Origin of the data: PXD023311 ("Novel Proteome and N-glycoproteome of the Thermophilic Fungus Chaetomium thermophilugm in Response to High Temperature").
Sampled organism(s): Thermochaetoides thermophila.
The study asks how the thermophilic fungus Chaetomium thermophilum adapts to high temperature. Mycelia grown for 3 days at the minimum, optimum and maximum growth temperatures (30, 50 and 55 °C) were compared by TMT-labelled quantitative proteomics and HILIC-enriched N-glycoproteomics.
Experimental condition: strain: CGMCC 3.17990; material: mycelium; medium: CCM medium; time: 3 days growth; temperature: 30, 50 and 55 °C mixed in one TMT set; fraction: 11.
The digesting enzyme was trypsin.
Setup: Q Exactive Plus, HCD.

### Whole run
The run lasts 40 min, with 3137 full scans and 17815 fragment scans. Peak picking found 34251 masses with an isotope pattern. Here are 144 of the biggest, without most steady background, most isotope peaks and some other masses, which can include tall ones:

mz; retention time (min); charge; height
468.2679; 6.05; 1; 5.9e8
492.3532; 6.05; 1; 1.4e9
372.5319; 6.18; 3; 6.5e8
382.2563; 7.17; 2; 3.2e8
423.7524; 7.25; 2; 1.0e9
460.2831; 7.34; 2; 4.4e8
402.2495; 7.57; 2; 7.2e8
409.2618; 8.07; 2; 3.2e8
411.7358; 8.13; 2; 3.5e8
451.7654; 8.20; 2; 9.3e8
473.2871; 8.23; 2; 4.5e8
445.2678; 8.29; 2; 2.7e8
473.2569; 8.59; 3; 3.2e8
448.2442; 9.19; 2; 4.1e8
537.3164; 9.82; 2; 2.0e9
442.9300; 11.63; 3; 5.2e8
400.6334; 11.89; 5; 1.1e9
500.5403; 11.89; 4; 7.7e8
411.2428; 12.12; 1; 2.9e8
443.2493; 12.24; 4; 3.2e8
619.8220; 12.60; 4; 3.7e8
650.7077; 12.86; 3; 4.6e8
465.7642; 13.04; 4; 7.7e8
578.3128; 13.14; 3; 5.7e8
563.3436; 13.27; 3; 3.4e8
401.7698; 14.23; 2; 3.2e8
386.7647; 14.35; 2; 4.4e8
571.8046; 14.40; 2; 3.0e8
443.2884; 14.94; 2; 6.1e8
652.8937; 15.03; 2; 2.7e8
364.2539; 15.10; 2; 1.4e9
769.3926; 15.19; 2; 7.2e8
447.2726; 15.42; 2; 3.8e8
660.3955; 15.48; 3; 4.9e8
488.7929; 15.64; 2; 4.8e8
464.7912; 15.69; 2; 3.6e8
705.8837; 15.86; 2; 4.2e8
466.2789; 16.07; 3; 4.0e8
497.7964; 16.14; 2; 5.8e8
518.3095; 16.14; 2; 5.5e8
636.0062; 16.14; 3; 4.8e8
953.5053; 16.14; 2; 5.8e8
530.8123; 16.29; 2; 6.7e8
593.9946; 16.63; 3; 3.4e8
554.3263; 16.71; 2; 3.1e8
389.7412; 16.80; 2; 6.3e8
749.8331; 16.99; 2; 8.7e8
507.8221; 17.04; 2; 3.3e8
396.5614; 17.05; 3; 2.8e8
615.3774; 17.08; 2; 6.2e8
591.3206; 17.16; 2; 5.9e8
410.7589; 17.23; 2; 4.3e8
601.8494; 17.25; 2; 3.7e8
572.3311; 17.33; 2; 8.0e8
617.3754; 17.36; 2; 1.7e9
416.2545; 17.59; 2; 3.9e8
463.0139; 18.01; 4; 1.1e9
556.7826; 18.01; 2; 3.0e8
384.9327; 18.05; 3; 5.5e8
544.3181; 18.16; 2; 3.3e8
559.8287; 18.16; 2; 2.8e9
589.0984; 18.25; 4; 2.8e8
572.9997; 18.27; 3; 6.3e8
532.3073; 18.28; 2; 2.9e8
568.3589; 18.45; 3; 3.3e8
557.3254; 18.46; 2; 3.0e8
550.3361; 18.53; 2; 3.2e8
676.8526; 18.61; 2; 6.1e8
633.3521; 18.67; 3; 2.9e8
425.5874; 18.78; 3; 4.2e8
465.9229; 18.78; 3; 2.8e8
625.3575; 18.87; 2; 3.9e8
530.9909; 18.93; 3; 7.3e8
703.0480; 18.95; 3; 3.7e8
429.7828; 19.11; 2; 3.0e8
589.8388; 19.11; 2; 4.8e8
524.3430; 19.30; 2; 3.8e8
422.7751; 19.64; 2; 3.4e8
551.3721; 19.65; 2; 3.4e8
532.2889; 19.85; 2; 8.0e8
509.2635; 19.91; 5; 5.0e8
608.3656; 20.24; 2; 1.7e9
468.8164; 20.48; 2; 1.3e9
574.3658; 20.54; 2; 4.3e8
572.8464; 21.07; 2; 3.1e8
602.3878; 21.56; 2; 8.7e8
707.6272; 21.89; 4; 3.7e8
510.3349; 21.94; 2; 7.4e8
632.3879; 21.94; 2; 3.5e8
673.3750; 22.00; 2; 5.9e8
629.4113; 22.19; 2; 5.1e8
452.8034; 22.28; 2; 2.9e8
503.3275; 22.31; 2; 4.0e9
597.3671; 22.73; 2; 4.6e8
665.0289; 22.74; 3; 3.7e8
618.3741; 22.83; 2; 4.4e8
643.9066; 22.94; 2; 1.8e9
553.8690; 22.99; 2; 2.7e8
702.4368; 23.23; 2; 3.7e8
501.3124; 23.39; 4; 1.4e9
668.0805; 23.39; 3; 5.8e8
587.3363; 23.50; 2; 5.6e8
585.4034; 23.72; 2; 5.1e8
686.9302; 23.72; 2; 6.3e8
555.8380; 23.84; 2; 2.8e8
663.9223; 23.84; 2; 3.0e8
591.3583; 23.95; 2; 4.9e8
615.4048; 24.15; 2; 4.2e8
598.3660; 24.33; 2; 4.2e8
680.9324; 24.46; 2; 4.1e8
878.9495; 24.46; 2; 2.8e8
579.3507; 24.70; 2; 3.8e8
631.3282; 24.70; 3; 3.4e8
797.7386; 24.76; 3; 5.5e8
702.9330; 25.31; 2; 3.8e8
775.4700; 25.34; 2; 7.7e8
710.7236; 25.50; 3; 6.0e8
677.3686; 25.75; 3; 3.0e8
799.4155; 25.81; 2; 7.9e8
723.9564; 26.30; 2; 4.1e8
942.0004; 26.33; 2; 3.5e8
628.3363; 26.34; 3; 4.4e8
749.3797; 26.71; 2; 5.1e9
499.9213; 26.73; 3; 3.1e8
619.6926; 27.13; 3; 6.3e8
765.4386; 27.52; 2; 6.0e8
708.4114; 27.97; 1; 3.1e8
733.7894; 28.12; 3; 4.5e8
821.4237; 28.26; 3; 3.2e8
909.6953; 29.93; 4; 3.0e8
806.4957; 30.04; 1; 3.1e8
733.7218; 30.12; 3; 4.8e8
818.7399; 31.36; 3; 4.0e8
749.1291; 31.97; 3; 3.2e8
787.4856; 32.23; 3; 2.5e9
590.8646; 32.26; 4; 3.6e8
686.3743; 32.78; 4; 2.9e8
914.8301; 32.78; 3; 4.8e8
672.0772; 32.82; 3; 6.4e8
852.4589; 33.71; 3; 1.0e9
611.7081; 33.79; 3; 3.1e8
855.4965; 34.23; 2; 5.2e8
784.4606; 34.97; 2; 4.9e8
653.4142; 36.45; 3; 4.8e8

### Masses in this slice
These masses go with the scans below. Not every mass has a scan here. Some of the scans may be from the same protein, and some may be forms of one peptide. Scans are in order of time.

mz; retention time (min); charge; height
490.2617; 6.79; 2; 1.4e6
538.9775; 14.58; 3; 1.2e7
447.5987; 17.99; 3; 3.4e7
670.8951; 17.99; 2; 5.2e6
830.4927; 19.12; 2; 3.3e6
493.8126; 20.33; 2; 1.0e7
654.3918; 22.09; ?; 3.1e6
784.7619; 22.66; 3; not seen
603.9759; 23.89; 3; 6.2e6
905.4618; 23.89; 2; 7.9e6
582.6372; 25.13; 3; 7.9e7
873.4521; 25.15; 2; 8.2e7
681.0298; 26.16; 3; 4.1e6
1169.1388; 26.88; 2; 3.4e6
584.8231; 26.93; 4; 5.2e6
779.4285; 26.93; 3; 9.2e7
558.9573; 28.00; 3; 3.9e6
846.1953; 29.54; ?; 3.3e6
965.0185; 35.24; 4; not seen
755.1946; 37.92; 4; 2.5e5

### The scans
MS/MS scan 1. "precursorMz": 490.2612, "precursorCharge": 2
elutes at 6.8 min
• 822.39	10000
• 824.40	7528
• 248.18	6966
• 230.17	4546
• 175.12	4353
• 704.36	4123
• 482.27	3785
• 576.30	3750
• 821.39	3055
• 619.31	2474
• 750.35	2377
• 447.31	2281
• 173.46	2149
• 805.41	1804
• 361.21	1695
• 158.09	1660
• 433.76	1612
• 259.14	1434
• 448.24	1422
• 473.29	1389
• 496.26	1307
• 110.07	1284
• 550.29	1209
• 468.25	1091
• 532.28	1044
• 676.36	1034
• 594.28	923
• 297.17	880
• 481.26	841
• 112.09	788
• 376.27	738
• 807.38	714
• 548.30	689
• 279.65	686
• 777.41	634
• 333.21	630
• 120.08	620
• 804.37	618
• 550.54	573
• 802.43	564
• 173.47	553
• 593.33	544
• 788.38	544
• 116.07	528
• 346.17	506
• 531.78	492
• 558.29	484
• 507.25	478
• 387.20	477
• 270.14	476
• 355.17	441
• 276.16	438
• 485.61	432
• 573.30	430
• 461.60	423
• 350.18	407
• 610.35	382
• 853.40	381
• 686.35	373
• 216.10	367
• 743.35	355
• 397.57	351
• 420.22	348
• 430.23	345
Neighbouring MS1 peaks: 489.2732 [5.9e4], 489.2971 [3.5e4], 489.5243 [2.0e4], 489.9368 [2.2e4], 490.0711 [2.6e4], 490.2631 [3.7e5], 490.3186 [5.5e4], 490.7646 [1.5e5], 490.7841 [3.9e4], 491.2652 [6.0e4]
Shortlist: not identified

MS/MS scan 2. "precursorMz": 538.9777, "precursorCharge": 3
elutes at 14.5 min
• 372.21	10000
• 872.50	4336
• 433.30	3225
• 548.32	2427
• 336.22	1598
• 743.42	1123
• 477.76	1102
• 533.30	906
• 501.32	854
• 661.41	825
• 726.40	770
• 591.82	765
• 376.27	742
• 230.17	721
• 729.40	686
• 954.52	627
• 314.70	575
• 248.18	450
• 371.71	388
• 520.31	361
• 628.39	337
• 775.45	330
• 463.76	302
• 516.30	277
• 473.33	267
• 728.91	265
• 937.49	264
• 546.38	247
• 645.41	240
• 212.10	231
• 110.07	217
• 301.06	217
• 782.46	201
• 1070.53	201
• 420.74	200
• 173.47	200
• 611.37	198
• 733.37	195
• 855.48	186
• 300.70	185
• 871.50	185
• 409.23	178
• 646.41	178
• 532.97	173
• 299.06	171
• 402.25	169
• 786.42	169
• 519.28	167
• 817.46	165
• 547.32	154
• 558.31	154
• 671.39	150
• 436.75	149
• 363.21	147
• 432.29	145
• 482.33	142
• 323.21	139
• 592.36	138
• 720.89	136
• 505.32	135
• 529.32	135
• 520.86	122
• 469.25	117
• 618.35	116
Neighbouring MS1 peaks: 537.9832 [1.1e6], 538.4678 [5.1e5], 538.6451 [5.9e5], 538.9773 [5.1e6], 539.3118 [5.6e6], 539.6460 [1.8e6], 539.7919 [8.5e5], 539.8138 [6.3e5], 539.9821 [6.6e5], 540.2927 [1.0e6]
Shortlist:
  [+229.1629]-RLEDPNIDGK[+229.1629] | near certain, 99%
Ion assignments:
* 372.21 = b4^2
* 872.50 = y6
* 433.30 = y2
* 548.32 = y3
* 743.42 = b4
* 477.76 = b6^2
* 533.30 = precursor-NH3^3
* 661.41 = y4
* 726.40 = b4-NH3
* 591.82 = b8^2
* 376.27 = y1
* 230.17 = cleaved tag
* 954.52 = b6
* 314.70 = b3^2
* 628.39 = b3
* 775.45 = y5
* 937.49 = b6-NH3
* 212.10 = int(PN)
* 420.74 = b5^2
* 611.37 = b3-NH3
* 855.48 = y6-NH3
* 532.97 = precursor-H2O^3
* 436.75 = y6^2
* 363.21 = b4-H2O^2
* 482.33 = b2-NH3
* 469.25 = b6-NH3^2

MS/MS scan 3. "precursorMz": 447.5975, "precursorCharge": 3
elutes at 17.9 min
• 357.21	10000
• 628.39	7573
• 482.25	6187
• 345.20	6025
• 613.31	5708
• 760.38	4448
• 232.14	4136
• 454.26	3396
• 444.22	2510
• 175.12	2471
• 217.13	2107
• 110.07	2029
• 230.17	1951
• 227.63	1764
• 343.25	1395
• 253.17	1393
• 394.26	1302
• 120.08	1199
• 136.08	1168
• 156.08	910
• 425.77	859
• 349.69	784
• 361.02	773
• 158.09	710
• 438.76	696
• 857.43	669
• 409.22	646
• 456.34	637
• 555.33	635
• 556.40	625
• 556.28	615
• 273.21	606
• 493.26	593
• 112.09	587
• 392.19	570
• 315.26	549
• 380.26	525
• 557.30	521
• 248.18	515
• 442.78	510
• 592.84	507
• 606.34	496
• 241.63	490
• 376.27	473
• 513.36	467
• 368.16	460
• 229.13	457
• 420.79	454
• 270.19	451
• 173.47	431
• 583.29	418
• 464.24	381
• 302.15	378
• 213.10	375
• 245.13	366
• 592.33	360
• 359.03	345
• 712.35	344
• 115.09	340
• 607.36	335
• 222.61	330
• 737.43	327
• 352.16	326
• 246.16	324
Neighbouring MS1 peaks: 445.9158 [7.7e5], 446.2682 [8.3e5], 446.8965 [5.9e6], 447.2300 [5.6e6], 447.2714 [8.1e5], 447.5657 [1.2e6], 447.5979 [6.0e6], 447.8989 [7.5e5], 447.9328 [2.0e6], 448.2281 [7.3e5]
Shortlist:
  [+229.1629]-LIGDIRPDGR | near certain, 99%
Ion assignments:
* 357.21 = y6^2
* 628.39 = b4
* 232.14 = y2
* 444.22 = y4
* 175.12 = y1
* 230.17 = cleaved tag
* 343.25 = b1
* 158.09 = y1-NH3
* 456.34 = b2
* 555.33 = b8^2
* 112.09 = imm. R-NH3
* 315.26 = a1
* 513.36 = b3
* 583.29 = y5-NH3
* 222.61 = y4^2

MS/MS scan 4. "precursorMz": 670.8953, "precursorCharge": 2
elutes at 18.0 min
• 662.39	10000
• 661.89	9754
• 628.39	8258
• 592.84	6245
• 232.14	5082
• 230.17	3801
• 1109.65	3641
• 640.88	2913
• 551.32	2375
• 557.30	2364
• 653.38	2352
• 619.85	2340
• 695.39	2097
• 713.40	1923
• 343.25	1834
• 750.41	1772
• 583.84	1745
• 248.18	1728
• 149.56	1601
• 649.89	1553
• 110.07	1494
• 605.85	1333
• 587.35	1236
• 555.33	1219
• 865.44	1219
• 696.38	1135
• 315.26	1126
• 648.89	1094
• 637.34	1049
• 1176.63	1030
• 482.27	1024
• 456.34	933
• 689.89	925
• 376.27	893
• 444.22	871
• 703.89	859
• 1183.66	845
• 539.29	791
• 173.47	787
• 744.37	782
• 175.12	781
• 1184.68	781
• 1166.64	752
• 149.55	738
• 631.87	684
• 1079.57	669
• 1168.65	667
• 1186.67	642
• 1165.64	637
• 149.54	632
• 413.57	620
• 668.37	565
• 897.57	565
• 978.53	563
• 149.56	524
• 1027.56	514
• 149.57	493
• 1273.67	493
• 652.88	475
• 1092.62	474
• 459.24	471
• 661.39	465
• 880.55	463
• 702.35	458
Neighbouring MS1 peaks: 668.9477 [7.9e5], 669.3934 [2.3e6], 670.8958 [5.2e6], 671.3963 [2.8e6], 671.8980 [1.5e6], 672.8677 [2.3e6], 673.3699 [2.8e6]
The same neutral mass as scan 3, at another charge and at about the same time. Recurring here: scan 3's b1, b2, b4, b8^2, y1, y2 and y4.
Shortlist:
  [+229.1629]-LIGDIRPDGR | near certain, 99%
Ion assignments:
* 662.39 = precursor-NH3^2
* 661.89 = precursor-H2O^2
* 628.39 = b4
* 232.14 = y2
* 230.17 = cleaved tag
* 1109.65 = b8
* 695.39 = y6-H2O
* 713.40 = y6
* 343.25 = b1
* 583.84 = b9^2
* 555.33 = b8^2
* 696.38 = y6-NH3
* 315.26 = a1
* 482.27 = int(DIRP)
* 456.34 = b2
* 444.22 = y4
* 175.12 = y1
* 897.57 = b6
* 1092.62 = b8-NH3
* 880.55 = b6-NH3

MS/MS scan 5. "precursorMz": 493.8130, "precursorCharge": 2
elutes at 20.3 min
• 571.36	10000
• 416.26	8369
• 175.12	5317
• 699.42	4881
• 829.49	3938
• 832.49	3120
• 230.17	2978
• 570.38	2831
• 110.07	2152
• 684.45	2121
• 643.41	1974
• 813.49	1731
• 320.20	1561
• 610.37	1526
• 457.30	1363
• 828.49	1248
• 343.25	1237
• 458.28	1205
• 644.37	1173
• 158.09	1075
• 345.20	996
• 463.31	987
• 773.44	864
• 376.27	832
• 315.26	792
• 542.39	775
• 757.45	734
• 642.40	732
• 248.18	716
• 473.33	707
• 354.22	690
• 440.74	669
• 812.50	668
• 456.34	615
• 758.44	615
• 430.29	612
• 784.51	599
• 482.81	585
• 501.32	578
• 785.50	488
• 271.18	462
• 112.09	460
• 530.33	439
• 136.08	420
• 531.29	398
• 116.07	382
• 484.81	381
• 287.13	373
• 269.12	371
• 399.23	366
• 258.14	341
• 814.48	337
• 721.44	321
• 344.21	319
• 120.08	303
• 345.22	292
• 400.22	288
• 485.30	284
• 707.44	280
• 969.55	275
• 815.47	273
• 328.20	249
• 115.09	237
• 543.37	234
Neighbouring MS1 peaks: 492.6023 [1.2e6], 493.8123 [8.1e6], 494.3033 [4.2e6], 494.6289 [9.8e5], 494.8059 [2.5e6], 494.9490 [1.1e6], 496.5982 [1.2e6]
Shortlist:
  [+229.1629]-ILDAGIR | near certain, 99%
Ion assignments:
* 571.36 = b3
* 416.26 = y4
* 175.12 = y1
* 699.42 = b5
* 230.17 = cleaved tag
* 343.25 = b1
* 644.37 = y6
* 158.09 = y1-NH3
* 315.26 = a1
* 642.40 = b4
* 812.50 = b6
* 456.34 = b2
* 784.51 = a6
* 271.18 = y2-NH3
* 112.09 = imm. R-NH3
* 531.29 = y5
* 484.81 = precursor-H2O^2
* 399.23 = y4-NH3
* 345.22 = y3
* 485.30 = precursor-NH3^2
* 328.20 = y3-NH3
* 543.37 = a3

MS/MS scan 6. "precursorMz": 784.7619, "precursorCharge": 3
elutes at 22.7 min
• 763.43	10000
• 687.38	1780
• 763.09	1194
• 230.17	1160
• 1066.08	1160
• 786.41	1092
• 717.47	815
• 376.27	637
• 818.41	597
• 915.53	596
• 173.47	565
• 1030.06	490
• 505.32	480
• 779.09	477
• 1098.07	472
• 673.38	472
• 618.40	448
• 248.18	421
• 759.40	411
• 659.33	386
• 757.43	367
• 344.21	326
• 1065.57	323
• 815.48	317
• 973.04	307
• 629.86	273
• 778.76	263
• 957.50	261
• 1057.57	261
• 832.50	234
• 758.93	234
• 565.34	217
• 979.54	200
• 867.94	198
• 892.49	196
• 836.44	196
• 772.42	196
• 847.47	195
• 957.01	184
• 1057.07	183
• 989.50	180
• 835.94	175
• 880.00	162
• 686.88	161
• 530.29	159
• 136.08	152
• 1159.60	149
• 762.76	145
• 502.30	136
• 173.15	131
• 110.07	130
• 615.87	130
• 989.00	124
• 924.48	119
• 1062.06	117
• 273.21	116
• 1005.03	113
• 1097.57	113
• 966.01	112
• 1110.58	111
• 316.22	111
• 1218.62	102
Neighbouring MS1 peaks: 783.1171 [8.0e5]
Shortlist:
  [+229.1629]-NWELK[+229.1629]EDM[+15.9949]DVIEK[+229.1629] | near certain, 99%
Ion assignments:
* 763.43 = precursor-CH4SO^3
* 687.38 = b7^2
* 230.17 = cleaved tag
* 717.47 = y4
* 376.27 = y1
* 818.41 = b9^2
* 915.53 = y6-CH4SO
* 505.32 = y2
* 779.09 = precursor-NH3^3
* 618.40 = y3
* 659.33 = b3
* 344.21 = b1
* 815.48 = y5-NH3
* 973.04 = y12-CH4SO^2
* 629.86 = b6^2
* 778.76 = precursor-H2O^3
* 832.50 = y5
* 565.34 = b5^2
* 979.54 = y6
* 867.94 = b10^2
* 772.42 = b4
* 847.47 = y10^2
* 989.50 = b12^2 iso1
* 530.29 = b2
* 1159.60 = y8-CH4SO
* 502.30 = a2
* 989.00 = b12^2
* 924.48 = b11^2
* 1005.03 = y12^2
* 316.22 = a1

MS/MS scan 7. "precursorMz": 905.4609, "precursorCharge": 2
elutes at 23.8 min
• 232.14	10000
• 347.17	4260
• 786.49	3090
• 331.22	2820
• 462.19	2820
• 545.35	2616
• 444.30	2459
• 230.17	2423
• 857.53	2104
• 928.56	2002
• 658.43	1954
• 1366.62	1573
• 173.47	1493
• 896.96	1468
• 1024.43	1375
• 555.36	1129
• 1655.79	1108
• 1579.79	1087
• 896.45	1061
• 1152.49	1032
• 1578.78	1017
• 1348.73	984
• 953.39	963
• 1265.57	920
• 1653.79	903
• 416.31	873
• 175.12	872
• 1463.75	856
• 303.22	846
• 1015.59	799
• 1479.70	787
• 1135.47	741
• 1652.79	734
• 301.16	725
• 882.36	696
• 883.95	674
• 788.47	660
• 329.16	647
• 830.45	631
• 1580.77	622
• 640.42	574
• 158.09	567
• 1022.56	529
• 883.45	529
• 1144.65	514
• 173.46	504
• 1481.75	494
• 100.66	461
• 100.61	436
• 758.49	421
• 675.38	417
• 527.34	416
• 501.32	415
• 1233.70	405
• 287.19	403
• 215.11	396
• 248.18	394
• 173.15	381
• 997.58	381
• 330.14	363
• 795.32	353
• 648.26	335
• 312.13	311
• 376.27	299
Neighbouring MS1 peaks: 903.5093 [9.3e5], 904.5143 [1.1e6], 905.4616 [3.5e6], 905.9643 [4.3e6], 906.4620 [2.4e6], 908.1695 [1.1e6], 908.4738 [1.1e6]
Shortlist:
  [+229.1629]-TITLQAASFADDN[+0.9840]GR | near certain, 99%
Ion assignments:
* 232.14 = y2
* 347.17 = y3
* 786.49 = b5
* 331.22 = b1
* 462.19 = y4
* 545.35 = b3
* 444.30 = b2
* 230.17 = cleaved tag
* 857.53 = b6
* 928.56 = b7
* 658.43 = b4
* 1366.62 = y13
* 896.96 = precursor-H2O^2 iso1
* 1024.43 = y10
* 1579.79 = b13 iso1
* 896.45 = precursor-H2O^2
* 1152.49 = y11
* 1578.78 = b13
* 1348.73 = b11
* 953.39 = y9
* 1265.57 = y12
* 416.31 = a2
* 175.12 = y1
* 1463.75 = b12
* 303.22 = a1
* 1015.59 = b8
* 1479.70 = y14
* 1135.47 = y11-NH3
* 882.36 = y8
* 329.16 = y3-H2O
* 640.42 = b4-H2O
* 158.09 = y1-NH3
* 1144.65 = b9-H2O
* 758.49 = a5
* 527.34 = b3-H2O
* 1233.70 = b10
* 215.11 = y2-NH3
* 997.58 = b8-H2O
* 330.14 = y3-NH3
* 795.32 = y7
* 648.26 = y6

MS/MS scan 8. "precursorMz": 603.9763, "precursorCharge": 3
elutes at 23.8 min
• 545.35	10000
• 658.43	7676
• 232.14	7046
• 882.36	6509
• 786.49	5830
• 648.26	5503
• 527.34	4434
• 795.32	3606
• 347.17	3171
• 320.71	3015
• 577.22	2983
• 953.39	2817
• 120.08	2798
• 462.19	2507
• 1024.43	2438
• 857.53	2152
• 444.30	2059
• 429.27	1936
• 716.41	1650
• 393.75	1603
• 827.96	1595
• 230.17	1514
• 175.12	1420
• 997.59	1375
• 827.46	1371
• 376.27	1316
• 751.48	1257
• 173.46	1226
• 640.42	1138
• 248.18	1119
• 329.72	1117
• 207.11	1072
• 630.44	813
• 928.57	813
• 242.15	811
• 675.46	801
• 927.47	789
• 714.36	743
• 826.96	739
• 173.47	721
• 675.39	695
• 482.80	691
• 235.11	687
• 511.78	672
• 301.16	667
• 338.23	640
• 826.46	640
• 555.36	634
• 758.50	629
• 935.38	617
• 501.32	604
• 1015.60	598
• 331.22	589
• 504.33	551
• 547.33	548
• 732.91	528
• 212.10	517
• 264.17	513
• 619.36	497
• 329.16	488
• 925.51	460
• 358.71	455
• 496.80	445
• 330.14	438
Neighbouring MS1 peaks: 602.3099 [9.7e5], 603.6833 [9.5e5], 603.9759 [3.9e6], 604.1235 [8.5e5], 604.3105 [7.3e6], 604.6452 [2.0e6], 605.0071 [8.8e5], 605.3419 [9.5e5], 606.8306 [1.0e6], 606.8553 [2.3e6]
Same neutral mass as scan 7, in a different charge state and at about the same time. Shared peaks include that scan's y2, y3, y4, y6, y7, y8, y9 and y10.
Shortlist:
  [+229.1629]-TITLQAASFADDN[+0.9840]GR | near certain, 99%
Ion assignments:
* 545.35 = b3
* 658.43 = b4
* 232.14 = y2
* 882.36 = y8
* 786.49 = b5
* 648.26 = y6
* 527.34 = b3-H2O
* 795.32 = y7
* 347.17 = y3
* 577.22 = y5
* 953.39 = y9
* 120.08 = imm. F
* 462.19 = y4
* 1024.43 = y10
* 857.53 = b6
* 444.30 = b2
* 230.17 = cleaved tag
* 175.12 = y1
* 997.59 = b8-H2O
* 640.42 = b4-H2O
* 207.11 = int(SF-CO)
* 630.44 = a4
* 928.57 = b7
* 242.15 = int(LQ)
* 235.11 = int(SF)
* 758.50 = a5
* 935.38 = y9-H2O
* 1015.60 = b8
* 331.22 = b1
* 329.16 = y3-H2O
* 330.14 = y3-NH3

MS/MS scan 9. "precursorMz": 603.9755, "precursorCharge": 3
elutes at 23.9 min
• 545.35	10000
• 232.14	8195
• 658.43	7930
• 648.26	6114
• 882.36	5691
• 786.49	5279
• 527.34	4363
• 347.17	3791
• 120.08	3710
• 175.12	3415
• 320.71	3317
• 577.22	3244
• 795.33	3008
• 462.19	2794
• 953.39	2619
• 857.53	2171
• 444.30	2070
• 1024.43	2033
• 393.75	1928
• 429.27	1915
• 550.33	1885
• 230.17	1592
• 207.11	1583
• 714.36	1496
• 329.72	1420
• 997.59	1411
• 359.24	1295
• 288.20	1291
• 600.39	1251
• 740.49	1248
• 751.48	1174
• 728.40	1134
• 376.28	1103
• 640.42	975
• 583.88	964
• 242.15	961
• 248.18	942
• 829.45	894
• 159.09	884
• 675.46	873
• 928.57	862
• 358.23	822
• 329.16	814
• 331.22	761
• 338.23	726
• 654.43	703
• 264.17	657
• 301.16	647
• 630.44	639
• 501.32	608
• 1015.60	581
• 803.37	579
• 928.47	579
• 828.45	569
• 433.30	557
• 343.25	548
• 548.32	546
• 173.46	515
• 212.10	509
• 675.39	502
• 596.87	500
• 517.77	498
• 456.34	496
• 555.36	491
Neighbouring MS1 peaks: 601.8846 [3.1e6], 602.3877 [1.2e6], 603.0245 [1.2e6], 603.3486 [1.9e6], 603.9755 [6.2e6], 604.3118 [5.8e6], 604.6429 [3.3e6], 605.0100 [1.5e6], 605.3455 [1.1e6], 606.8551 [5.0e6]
Same precursor as scan 8 and at about the same time. The peaks in common include that scan's y3, y4, y5, y6, y7, y8, y9 and y10.
Shortlist:
  [+229.1629]-TITLQAASFADDN[+0.9840]GR | near certain, 99%
Ion assignments:
* 545.35 = b3
* 232.14 = y2
* 658.43 = b4
* 648.26 = y6
* 882.36 = y8
* 786.49 = b5
* 527.34 = b3-H2O
* 347.17 = y3
* 120.08 = imm. F
* 175.12 = y1
* 577.22 = y5
* 795.33 = y7
* 462.19 = y4
* 953.39 = y9
* 857.53 = b6
* 444.30 = b2
* 1024.43 = y10
* 230.17 = cleaved tag
* 997.59 = b8-H2O
* 640.42 = b4-H2O
* 242.15 = int(LQ)
* 928.57 = b7
* 329.16 = y3-H2O
* 331.22 = b1
* 630.44 = a4
* 1015.60 = b8

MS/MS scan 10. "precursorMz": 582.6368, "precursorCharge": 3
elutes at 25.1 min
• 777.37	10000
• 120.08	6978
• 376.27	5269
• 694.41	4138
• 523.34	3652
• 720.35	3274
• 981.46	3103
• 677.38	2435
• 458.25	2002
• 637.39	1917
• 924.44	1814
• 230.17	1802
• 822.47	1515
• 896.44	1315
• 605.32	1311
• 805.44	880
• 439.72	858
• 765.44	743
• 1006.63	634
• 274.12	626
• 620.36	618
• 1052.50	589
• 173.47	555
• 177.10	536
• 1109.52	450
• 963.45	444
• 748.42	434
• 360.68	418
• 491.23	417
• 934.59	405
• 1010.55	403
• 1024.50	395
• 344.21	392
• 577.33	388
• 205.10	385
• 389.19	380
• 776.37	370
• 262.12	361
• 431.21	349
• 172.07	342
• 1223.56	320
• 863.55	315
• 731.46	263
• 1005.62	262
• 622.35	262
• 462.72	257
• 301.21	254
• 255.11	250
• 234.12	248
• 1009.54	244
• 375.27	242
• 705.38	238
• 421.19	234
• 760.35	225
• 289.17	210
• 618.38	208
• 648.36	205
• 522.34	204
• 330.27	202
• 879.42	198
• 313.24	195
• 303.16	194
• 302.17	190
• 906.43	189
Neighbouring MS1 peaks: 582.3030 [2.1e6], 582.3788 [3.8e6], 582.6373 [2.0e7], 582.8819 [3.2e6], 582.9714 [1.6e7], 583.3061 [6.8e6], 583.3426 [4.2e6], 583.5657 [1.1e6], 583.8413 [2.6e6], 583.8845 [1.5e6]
Shortlist:
  [+229.1629]-NNFDGFGAGNFK[+229.1629] | near certain, 99%
Ion assignments:
* 777.37 = b5
* 120.08 = imm. F
* 376.27 = y1
* 694.41 = y4
* 523.34 = y2
* 720.35 = b4
* 981.46 = b7
* 677.38 = y4-NH3
* 458.25 = b2
* 637.39 = y3
* 924.44 = b6
* 230.17 = cleaved tag
* 822.47 = y6
* 896.44 = a6
* 605.32 = b3
* 805.44 = y6-NH3
* 765.44 = y5
* 620.36 = y3-NH3
* 1052.50 = b8
* 177.10 = int(GF-CO)
* 1109.52 = b9
* 963.45 = b7-H2O
* 748.42 = y5-NH3
* 1024.50 = a8
* 344.21 = b1
* 577.33 = a3
* 205.10 = int(GF)
* 262.12 = int(NF)
* 172.07 = int(GN)
* 1223.56 = b10
* 234.12 = int(NF-CO)
* 760.35 = b5-NH3
* 906.43 = b6-H2O

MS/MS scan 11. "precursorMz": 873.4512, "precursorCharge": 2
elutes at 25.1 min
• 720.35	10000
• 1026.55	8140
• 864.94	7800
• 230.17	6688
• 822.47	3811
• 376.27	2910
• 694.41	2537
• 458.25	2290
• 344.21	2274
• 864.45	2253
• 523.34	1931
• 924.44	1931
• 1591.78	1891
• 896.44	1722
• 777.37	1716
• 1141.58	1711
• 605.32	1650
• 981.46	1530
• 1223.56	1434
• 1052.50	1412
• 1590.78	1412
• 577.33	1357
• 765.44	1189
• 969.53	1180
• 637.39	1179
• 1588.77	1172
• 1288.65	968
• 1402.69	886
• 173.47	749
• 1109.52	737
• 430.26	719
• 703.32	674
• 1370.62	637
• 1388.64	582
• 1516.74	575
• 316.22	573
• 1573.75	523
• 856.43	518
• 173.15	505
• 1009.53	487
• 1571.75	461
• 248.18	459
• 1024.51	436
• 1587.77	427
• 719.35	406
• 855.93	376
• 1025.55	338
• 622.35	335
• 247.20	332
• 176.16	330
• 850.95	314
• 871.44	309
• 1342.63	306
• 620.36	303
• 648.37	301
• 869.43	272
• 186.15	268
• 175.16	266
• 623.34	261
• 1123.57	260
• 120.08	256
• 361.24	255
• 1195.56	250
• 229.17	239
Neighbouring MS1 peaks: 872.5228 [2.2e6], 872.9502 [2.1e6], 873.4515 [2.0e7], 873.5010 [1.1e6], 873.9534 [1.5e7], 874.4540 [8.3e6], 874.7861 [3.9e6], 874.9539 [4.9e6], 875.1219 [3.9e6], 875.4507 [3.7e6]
Same neutral mass as scan 10, in a different charge state and at about the same time. The peaks in common include scan 10's b9, b10, y1, y2, y3, y4, y5 and y6.
Shortlist:
  [+229.1629]-NNFDGFGAGNFK[+229.1629] | near certain, 99%
Ion assignments:
* 720.35 = b4
* 1026.55 = y8
* 864.94 = precursor-NH3^2
* 230.17 = cleaved tag
* 822.47 = y6
* 376.27 = y1
* 694.41 = y4
* 458.25 = b2
* 344.21 = b1
* 864.45 = precursor-H2O^2
* 523.34 = y2
* 924.44 = b6
* 896.44 = a6
* 777.37 = b5
* 1141.58 = y9
* 605.32 = b3
* 981.46 = b7
* 1223.56 = b10
* 1052.50 = b8
* 577.33 = a3
* 765.44 = y5
* 969.53 = y7
* 637.39 = y3
* 1288.65 = y10
* 1402.69 = y11
* 1109.52 = b9
* 430.26 = a2
* 703.32 = b4-NH3
* 1370.62 = b11
* 316.22 = a1
* 1009.53 = y8-NH3
* 1024.51 = a8
* 1342.63 = a11
* 620.36 = y3-NH3
* 1123.57 = y9-H2O
* 120.08 = imm. F
* 1195.56 = a10

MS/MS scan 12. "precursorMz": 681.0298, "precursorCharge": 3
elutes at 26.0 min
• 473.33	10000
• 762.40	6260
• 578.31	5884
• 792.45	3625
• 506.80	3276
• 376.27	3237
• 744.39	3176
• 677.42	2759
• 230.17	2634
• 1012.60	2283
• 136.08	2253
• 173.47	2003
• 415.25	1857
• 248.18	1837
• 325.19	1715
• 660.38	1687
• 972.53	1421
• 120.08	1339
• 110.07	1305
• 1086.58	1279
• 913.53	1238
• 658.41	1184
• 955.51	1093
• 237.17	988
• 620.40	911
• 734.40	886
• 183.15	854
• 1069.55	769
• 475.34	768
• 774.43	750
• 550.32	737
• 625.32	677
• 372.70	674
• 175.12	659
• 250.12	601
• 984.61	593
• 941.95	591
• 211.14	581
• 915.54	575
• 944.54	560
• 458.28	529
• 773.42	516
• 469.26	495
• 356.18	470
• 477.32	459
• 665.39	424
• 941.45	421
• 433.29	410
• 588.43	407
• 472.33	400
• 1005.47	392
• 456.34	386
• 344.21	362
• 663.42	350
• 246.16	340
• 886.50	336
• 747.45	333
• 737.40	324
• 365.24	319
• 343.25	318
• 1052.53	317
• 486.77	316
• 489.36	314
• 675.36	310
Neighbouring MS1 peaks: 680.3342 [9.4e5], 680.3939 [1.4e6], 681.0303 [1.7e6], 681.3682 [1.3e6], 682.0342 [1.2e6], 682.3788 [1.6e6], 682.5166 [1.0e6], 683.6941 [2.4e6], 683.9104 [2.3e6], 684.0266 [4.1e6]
Shortlist:
  [+229.1629]-NAYPSPLNYN[+0.9840]GFPK[+229.1629] | near certain, 99%
Ion assignments:
* 473.33 = y2
* 762.40 = b5
* 578.31 = b3
* 792.45 = y5
* 376.27 = y1
* 744.39 = b5-H2O
* 677.42 = y4
* 230.17 = cleaved tag
* 136.08 = imm. Y
* 415.25 = b2
* 325.19 = int(PLN)
* 972.53 = b7
* 120.08 = imm. F
* 1086.58 = b8
* 955.51 = y6
* 237.17 = y2^2
* 620.40 = y3
* 734.40 = a5
* 183.15 = int(PL-CO)
* 1069.55 = y7
* 550.32 = a3
* 211.14 = int(PL)
* 944.54 = a7
* 344.21 = b1
* 1052.53 = y7-NH3
* 675.36 = b4

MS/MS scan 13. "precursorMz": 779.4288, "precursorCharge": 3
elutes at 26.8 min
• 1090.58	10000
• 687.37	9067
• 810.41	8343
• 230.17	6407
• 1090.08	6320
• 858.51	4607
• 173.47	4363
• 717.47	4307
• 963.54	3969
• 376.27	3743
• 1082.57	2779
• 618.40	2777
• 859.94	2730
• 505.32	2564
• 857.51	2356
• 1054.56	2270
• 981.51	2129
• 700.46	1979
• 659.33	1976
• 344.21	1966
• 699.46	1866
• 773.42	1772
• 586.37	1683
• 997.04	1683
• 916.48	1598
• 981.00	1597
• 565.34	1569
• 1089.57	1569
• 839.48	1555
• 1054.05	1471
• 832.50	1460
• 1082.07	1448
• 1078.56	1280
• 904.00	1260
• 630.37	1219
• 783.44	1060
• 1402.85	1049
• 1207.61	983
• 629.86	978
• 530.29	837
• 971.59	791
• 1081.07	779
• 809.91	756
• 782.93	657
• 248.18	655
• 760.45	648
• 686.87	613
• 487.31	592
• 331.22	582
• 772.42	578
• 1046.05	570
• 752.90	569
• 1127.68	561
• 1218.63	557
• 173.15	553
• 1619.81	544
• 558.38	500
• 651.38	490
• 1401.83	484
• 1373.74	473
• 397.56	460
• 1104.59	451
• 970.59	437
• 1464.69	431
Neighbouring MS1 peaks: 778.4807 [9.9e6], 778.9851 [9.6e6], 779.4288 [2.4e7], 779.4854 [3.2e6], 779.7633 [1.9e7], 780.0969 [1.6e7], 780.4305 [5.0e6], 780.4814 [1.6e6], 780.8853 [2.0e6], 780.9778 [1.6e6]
Compared with scan 6, the neutral mass is about 16.00 Da lighter. The peaks in common include scan 6's b5^2, b6^2, b7^2, y1, y2, y3, y4 and y5. Moved by the same mass, divided by the ion's charge: that scan's b9^2 to 810.41, b10^2 to 859.94, b11^2 to 916.48, b12^2 to 981.00, y6 to 963.54.
Shortlist:
  [+229.1629]-NWELK[+229.1629]EDMDVIEK[+229.1629] | near certain, 99%
Ion assignments:
* 687.37 = b7^2
* 810.41 = b9^2
* 230.17 = cleaved tag
* 717.47 = y4
* 963.54 = y6
* 376.27 = y1
* 618.40 = y3
* 859.94 = b10^2
* 505.32 = y2
* 981.51 = b12^2 iso1
* 659.33 = b3
* 344.21 = b1
* 699.46 = y4-H2O
* 773.42 = precursor-H2O^3
* 997.04 = y12^2
* 916.48 = b11^2
* 981.00 = b12^2
* 565.34 = b5^2
* 839.48 = y10^2
* 832.50 = y5
* 1078.56 = y7
* 904.00 = y11^2
* 630.37 = b6^2 iso1
* 783.44 = y9^2 iso1
* 1207.61 = y8
* 629.86 = b6^2
* 530.29 = b2
* 782.93 = y9^2
* 487.31 = y2-H2O
* 772.42 = b4
* 752.90 = b8^2
* 1619.81 = b9
* 1373.74 = b7

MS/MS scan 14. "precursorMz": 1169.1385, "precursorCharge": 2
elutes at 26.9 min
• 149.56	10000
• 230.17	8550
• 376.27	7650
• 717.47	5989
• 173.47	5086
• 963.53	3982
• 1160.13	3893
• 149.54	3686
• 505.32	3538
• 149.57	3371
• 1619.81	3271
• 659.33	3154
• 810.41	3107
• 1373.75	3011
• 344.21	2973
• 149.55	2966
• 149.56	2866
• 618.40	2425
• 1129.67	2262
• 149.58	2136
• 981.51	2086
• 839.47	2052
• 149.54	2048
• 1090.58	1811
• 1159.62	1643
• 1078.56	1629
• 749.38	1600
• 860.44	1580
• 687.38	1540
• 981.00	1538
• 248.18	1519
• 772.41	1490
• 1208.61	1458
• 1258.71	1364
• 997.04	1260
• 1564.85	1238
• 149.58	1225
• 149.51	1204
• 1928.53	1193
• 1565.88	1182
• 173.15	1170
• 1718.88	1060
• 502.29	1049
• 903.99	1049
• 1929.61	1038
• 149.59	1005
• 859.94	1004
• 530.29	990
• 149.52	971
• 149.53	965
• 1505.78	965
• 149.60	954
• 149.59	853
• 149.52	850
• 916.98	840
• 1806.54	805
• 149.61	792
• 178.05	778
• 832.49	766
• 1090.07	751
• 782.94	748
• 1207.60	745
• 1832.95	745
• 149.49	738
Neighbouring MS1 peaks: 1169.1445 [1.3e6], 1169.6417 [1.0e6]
Shortlist:
  [+229.1629]-NWELK[+229.1629]EDMDVIEK[+229.1629] picked at isotope +1 | near certain, 99%
Ion assignments:
* 230.17 = cleaved tag
* 376.27 = y1
* 717.47 = y4
* 963.53 = y6
* 1160.13 = precursor-NH3^2
* 505.32 = y2
* 1619.81 = b9
* 659.33 = b3
* 810.41 = b9^2
* 1373.75 = b7
* 344.21 = b1
* 618.40 = y3
* 1129.67 = b5
* 981.51 = b12^2 iso1
* 839.47 = y10^2
* 1159.62 = precursor-H2O^2
* 1078.56 = y7
* 860.44 = b10^2 iso1
* 687.38 = b7^2
* 981.00 = b12^2
* 772.41 = b4
* 1208.61 = y8 iso1
* 1258.71 = b6
* 997.04 = y12^2
* 1564.85 = y9
* 1718.88 = b10
* 502.29 = a2
* 903.99 = y11^2
* 859.94 = b10^2
* 530.29 = b2
* 832.49 = y5
* 782.94 = y9^2
* 1207.60 = y8

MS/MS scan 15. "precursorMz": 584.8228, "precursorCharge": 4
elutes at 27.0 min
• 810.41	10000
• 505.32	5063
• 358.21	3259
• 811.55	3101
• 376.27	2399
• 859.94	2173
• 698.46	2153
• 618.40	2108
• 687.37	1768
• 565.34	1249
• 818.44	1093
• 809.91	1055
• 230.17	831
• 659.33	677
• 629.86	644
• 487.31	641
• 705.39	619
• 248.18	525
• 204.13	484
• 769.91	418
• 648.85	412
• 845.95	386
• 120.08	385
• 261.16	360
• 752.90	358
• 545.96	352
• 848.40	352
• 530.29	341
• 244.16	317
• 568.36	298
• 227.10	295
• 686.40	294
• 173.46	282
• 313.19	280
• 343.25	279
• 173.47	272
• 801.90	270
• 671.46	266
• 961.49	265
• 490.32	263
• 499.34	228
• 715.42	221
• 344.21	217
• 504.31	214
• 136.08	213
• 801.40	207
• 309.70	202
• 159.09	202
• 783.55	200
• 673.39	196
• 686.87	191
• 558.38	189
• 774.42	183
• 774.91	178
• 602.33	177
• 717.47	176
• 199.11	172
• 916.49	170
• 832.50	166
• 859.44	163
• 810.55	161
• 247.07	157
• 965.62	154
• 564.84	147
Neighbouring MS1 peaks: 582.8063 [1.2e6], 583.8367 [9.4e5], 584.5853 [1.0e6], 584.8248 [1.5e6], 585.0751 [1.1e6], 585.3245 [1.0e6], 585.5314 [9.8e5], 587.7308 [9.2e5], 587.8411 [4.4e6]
The same neutral mass as scan 13, at another charge and at about the same time. Shared peaks include scan 13's b9^2, b10^2, b11^2, y1, y2, y3, y4 and y5.
Shortlist:
  [+229.1629]-NWELK[+229.1629]EDMDVIEK[+229.1629] | near certain, 99%
Ion assignments:
* 810.41 = b9^2
* 505.32 = y2
* 376.27 = y1
* 859.94 = b10^2
* 618.40 = y3
* 687.37 = b7^2
* 565.34 = b5^2
* 230.17 = cleaved tag
* 659.33 = b3
* 629.86 = b6^2
* 487.31 = y2-H2O
* 752.90 = b8^2
* 530.29 = b2
* 244.16 = y2-H2O^2
* 801.90 = b9-NH3^2
* 715.42 = int(LK[+229.1629]ED)
* 344.21 = b1
* 801.40 = b9-H2O^2
* 309.70 = y3^2
* 159.09 = imm. W
* 774.42 = y9-NH3^2
* 602.33 = int(K[+229.1629]ED)
* 717.47 = y4
* 916.49 = b11^2
* 832.50 = y5
* 247.07 = int(DM)

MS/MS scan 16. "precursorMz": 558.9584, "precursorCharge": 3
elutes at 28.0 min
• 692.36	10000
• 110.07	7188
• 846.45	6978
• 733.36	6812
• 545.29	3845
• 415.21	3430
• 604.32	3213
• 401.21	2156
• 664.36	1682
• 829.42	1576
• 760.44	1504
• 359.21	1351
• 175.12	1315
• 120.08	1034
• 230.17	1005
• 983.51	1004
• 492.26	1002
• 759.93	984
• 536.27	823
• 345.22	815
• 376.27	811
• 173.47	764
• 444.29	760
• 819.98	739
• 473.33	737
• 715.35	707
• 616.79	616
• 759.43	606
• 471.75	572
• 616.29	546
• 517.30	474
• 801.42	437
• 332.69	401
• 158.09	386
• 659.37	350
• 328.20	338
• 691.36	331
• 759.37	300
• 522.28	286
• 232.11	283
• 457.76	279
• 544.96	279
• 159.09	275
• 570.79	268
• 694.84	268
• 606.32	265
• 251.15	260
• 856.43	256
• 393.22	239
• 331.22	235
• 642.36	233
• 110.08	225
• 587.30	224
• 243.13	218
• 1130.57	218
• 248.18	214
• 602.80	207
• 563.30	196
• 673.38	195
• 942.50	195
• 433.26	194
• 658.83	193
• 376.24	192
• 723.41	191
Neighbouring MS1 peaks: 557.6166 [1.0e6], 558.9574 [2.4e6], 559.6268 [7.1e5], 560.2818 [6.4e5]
Shortlist:
  [+229.1629]-EWFHLEC[+57.0215]VGLR | near certain, 99%
Ion assignments:
* 692.36 = b3
* 110.07 = imm. H
* 846.45 = y7
* 733.36 = y6
* 545.29 = b2
* 415.21 = b4^2
* 604.32 = y5
* 664.36 = a3
* 829.42 = b4
* 359.21 = b1
* 175.12 = y1
* 120.08 = imm. F
* 230.17 = cleaved tag
* 983.51 = y8
* 492.26 = y8^2
* 536.27 = b6^2
* 345.22 = y3
* 444.29 = y4
* 715.35 = y6-H2O
* 616.79 = b7^2 iso1
* 471.75 = b5^2
* 616.29 = b7^2
* 517.30 = a2
* 801.42 = a4
* 158.09 = y1-NH3
* 328.20 = y3-NH3
* 159.09 = imm. W
* 251.15 = int(HL)
* 331.22 = a1
* 587.30 = y5-NH3
* 243.13 = int(LE)
* 1130.57 = y9
* 942.50 = b5
* 658.83 = y10^2

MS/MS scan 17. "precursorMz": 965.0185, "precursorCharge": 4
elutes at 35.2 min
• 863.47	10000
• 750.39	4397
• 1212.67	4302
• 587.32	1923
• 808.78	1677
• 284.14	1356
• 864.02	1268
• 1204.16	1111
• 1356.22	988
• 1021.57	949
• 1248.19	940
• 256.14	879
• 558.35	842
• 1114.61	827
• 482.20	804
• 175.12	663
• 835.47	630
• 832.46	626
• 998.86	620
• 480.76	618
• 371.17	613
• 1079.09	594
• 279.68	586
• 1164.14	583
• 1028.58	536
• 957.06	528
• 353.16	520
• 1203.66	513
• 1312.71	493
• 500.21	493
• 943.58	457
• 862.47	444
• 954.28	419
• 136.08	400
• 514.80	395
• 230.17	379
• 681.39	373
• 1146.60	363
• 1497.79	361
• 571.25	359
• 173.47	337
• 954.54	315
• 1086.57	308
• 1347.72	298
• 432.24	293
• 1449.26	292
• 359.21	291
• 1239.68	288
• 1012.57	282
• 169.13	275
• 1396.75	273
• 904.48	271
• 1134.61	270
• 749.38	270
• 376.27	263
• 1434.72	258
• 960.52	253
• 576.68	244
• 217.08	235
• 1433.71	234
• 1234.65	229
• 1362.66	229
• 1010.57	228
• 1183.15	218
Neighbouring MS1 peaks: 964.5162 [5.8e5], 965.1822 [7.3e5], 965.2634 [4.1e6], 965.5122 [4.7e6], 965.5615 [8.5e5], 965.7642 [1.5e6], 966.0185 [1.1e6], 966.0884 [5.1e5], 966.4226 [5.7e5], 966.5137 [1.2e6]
Shortlist:
  [+229.1629]-EIDYLPWSEAPVADEADLIK[+229.1629]DELIDLNRR | very likely, 90%
Ion assignments:
* 863.47 = b5
* 750.39 = b4
* 1212.67 = y19^2
* 587.32 = b3
* 808.78 = y19^3
* 284.14 = int(PW)
* 864.02 = y12^2
* 1204.16 = y19-NH3^2
* 1356.22 = y22^2
* 1021.57 = y15^2
* 1248.19 = y20^2
* 256.14 = int(PW-CO)
* 558.35 = y4
* 1114.61 = y17^2
* 175.12 = y1
* 835.47 = a5
* 832.46 = y20^3
* 998.86 = y24^3
* 371.17 = int(PWS)
* 1079.09 = y16^2
* 279.68 = y4^2
* 1164.14 = y18^2
* 1028.58 = y8
* 957.06 = y14^2
* 353.16 = int(PWS-H2O)
* 1203.66 = y19-H2O^2
* 1312.71 = y21^2
* 500.21 = int(PWSE)
* 136.08 = imm. Y
* 514.80 = y8^2
* 230.17 = cleaved tag
* 681.39 = y15^3
* 1146.60 = b7
* 1497.79 = y24^2
* 571.25 = int(PWSEA)
* 1449.26 = y23^2
* 359.21 = b1
* 1239.68 = y20-NH3^2
* 1012.57 = y15-H2O^2
* 904.48 = y22^3
* 1434.72 = b10 iso1
* 960.52 = b6
* 217.08 = int(SE)
* 1433.71 = b10
* 1010.57 = y8-H2O

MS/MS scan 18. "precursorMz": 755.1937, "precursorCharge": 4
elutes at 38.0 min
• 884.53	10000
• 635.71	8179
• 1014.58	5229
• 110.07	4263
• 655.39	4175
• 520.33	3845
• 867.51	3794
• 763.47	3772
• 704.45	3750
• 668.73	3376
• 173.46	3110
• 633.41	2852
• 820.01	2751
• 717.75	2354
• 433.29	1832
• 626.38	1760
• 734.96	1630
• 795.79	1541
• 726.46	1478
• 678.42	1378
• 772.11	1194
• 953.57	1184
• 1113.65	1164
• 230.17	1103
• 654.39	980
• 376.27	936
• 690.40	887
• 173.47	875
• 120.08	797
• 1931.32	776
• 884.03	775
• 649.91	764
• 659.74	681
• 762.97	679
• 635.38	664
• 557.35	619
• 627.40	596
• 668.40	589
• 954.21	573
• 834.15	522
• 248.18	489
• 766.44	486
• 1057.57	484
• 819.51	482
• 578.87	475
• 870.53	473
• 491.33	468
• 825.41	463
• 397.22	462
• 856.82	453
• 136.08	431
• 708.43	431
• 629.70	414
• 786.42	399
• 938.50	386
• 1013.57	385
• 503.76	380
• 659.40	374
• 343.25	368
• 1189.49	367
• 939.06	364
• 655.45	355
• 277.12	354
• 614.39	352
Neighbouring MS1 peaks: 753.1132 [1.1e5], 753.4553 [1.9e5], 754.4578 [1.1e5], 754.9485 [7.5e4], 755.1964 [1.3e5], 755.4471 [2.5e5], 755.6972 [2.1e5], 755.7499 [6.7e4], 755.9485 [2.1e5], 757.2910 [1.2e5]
Shortlist:
  [+229.1629]-LVDK[+229.1629]LEAAGIGLEHVFYALSGK[+229.1629] | near certain, 99%
Ion assignments:
* 884.53 = b13^2
* 635.71 = b14^3
* 1014.58 = y7
* 110.07 = imm. H
* 520.33 = y3
* 867.51 = y6
* 763.47 = b11^2
* 704.45 = y5
* 668.73 = b15^3
* 633.41 = y4
* 820.01 = b12^2
* 717.75 = b16^3
* 433.29 = y2
* 734.96 = b10^2
* 795.79 = b18^3
* 678.42 = b9^2
* 772.11 = b17^3
* 1113.65 = y8
* 230.17 = cleaved tag
* 376.27 = y1
* 120.08 = imm. F
* 649.91 = b8^2
* 557.35 = b3
* 578.87 = b6^2
* 136.08 = imm. Y
* 343.25 = b1
* 614.39 = b7^2

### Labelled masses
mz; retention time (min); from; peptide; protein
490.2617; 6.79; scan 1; no label; -
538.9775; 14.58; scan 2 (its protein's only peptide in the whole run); [+229.1629]-RLEDPNIDGK[+229.1629]; Uncharacterized protein (G0S1T6) (rests on one peptide)
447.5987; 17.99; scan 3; [+229.1629]-LIGDIRPDGR; NIC96
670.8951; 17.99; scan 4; [+229.1629]-LIGDIRPDGR; NIC96
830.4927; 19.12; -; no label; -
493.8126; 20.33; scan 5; [+229.1629]-ILDAGIR; Methylenetetrahydrofolate reductase-like protein (G0S5U9)
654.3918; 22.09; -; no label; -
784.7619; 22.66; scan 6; [+229.1629]-NWELK[+229.1629]EDM[+15.9949]DVIEK[+229.1629]; 4-hydroxyphenylpyruvate dioxygenase (G0RZE7)
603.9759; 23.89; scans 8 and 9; [+229.1629]-TITLQAASFADDN[+0.9840]GR; NIC96
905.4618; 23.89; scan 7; [+229.1629]-TITLQAASFADDN[+0.9840]GR; NIC96
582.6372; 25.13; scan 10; [+229.1629]-NNFDGFGAGNFK[+229.1629]; 4-hydroxyphenylpyruvate dioxygenase (G0RZE7)
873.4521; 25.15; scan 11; [+229.1629]-NNFDGFGAGNFK[+229.1629]; 4-hydroxyphenylpyruvate dioxygenase (G0RZE7)
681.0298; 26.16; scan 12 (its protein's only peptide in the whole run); [+229.1629]-NAYPSPLNYN[+0.9840]GFPK[+229.1629]; Methionine aminopeptidase (G0S2M9) (rests on one peptide)
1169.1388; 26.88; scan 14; [+229.1629]-NWELK[+229.1629]EDMDVIEK[+229.1629] picked at isotope +1; 4-hydroxyphenylpyruvate dioxygenase (G0RZE7)
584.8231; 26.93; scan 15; [+229.1629]-NWELK[+229.1629]EDMDVIEK[+229.1629]; 4-hydroxyphenylpyruvate dioxygenase (G0RZE7)
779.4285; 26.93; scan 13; [+229.1629]-NWELK[+229.1629]EDMDVIEK[+229.1629]; 4-hydroxyphenylpyruvate dioxygenase (G0RZE7)
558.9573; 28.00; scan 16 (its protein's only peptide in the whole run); [+229.1629]-EWFHLEC[+57.0215]VGLR; Chromatin modification-related protein (G0RYH9) (rests on one peptide)
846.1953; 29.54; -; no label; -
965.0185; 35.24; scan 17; [+229.1629]-EIDYLPWSEAPVADEADLIK[+229.1629]DELIDLNRR; Methylenetetrahydrofolate reductase-like protein (G0S5U9)
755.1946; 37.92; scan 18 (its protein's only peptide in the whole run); [+229.1629]-LVDK[+229.1629]LEAAGIGLEHVFYALSGK[+229.1629]; Non-homologous end-joining factor 1 (G0SI26) (rests on one peptide)

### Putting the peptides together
- Scans 3, 4, 7, 8 and 9: 2 peptides of Nucleoporin NIC96 (NIC96, G0S024, Chaetomium thermophilum). These scans cover residues 836-845 and 869-883 of its 1112 residues.
- Scans 5 and 17: 2 peptides of Methylenetetrahydrofolate reductase-like protein (CTHT_0033700, G0S5U9, Chaetomium thermophilum). These scans cover residues 265-271 and 396-424 of its 614 residues.
- Scans 6, 10, 11, 13, 14 and 15: 2 peptides of 4-hydroxyphenylpyruvate dioxygenase (CTHT_0002700, G0RZE7, Chaetomium thermophilum). These scans cover residues 329-341 and 376-387 of its 403 residues.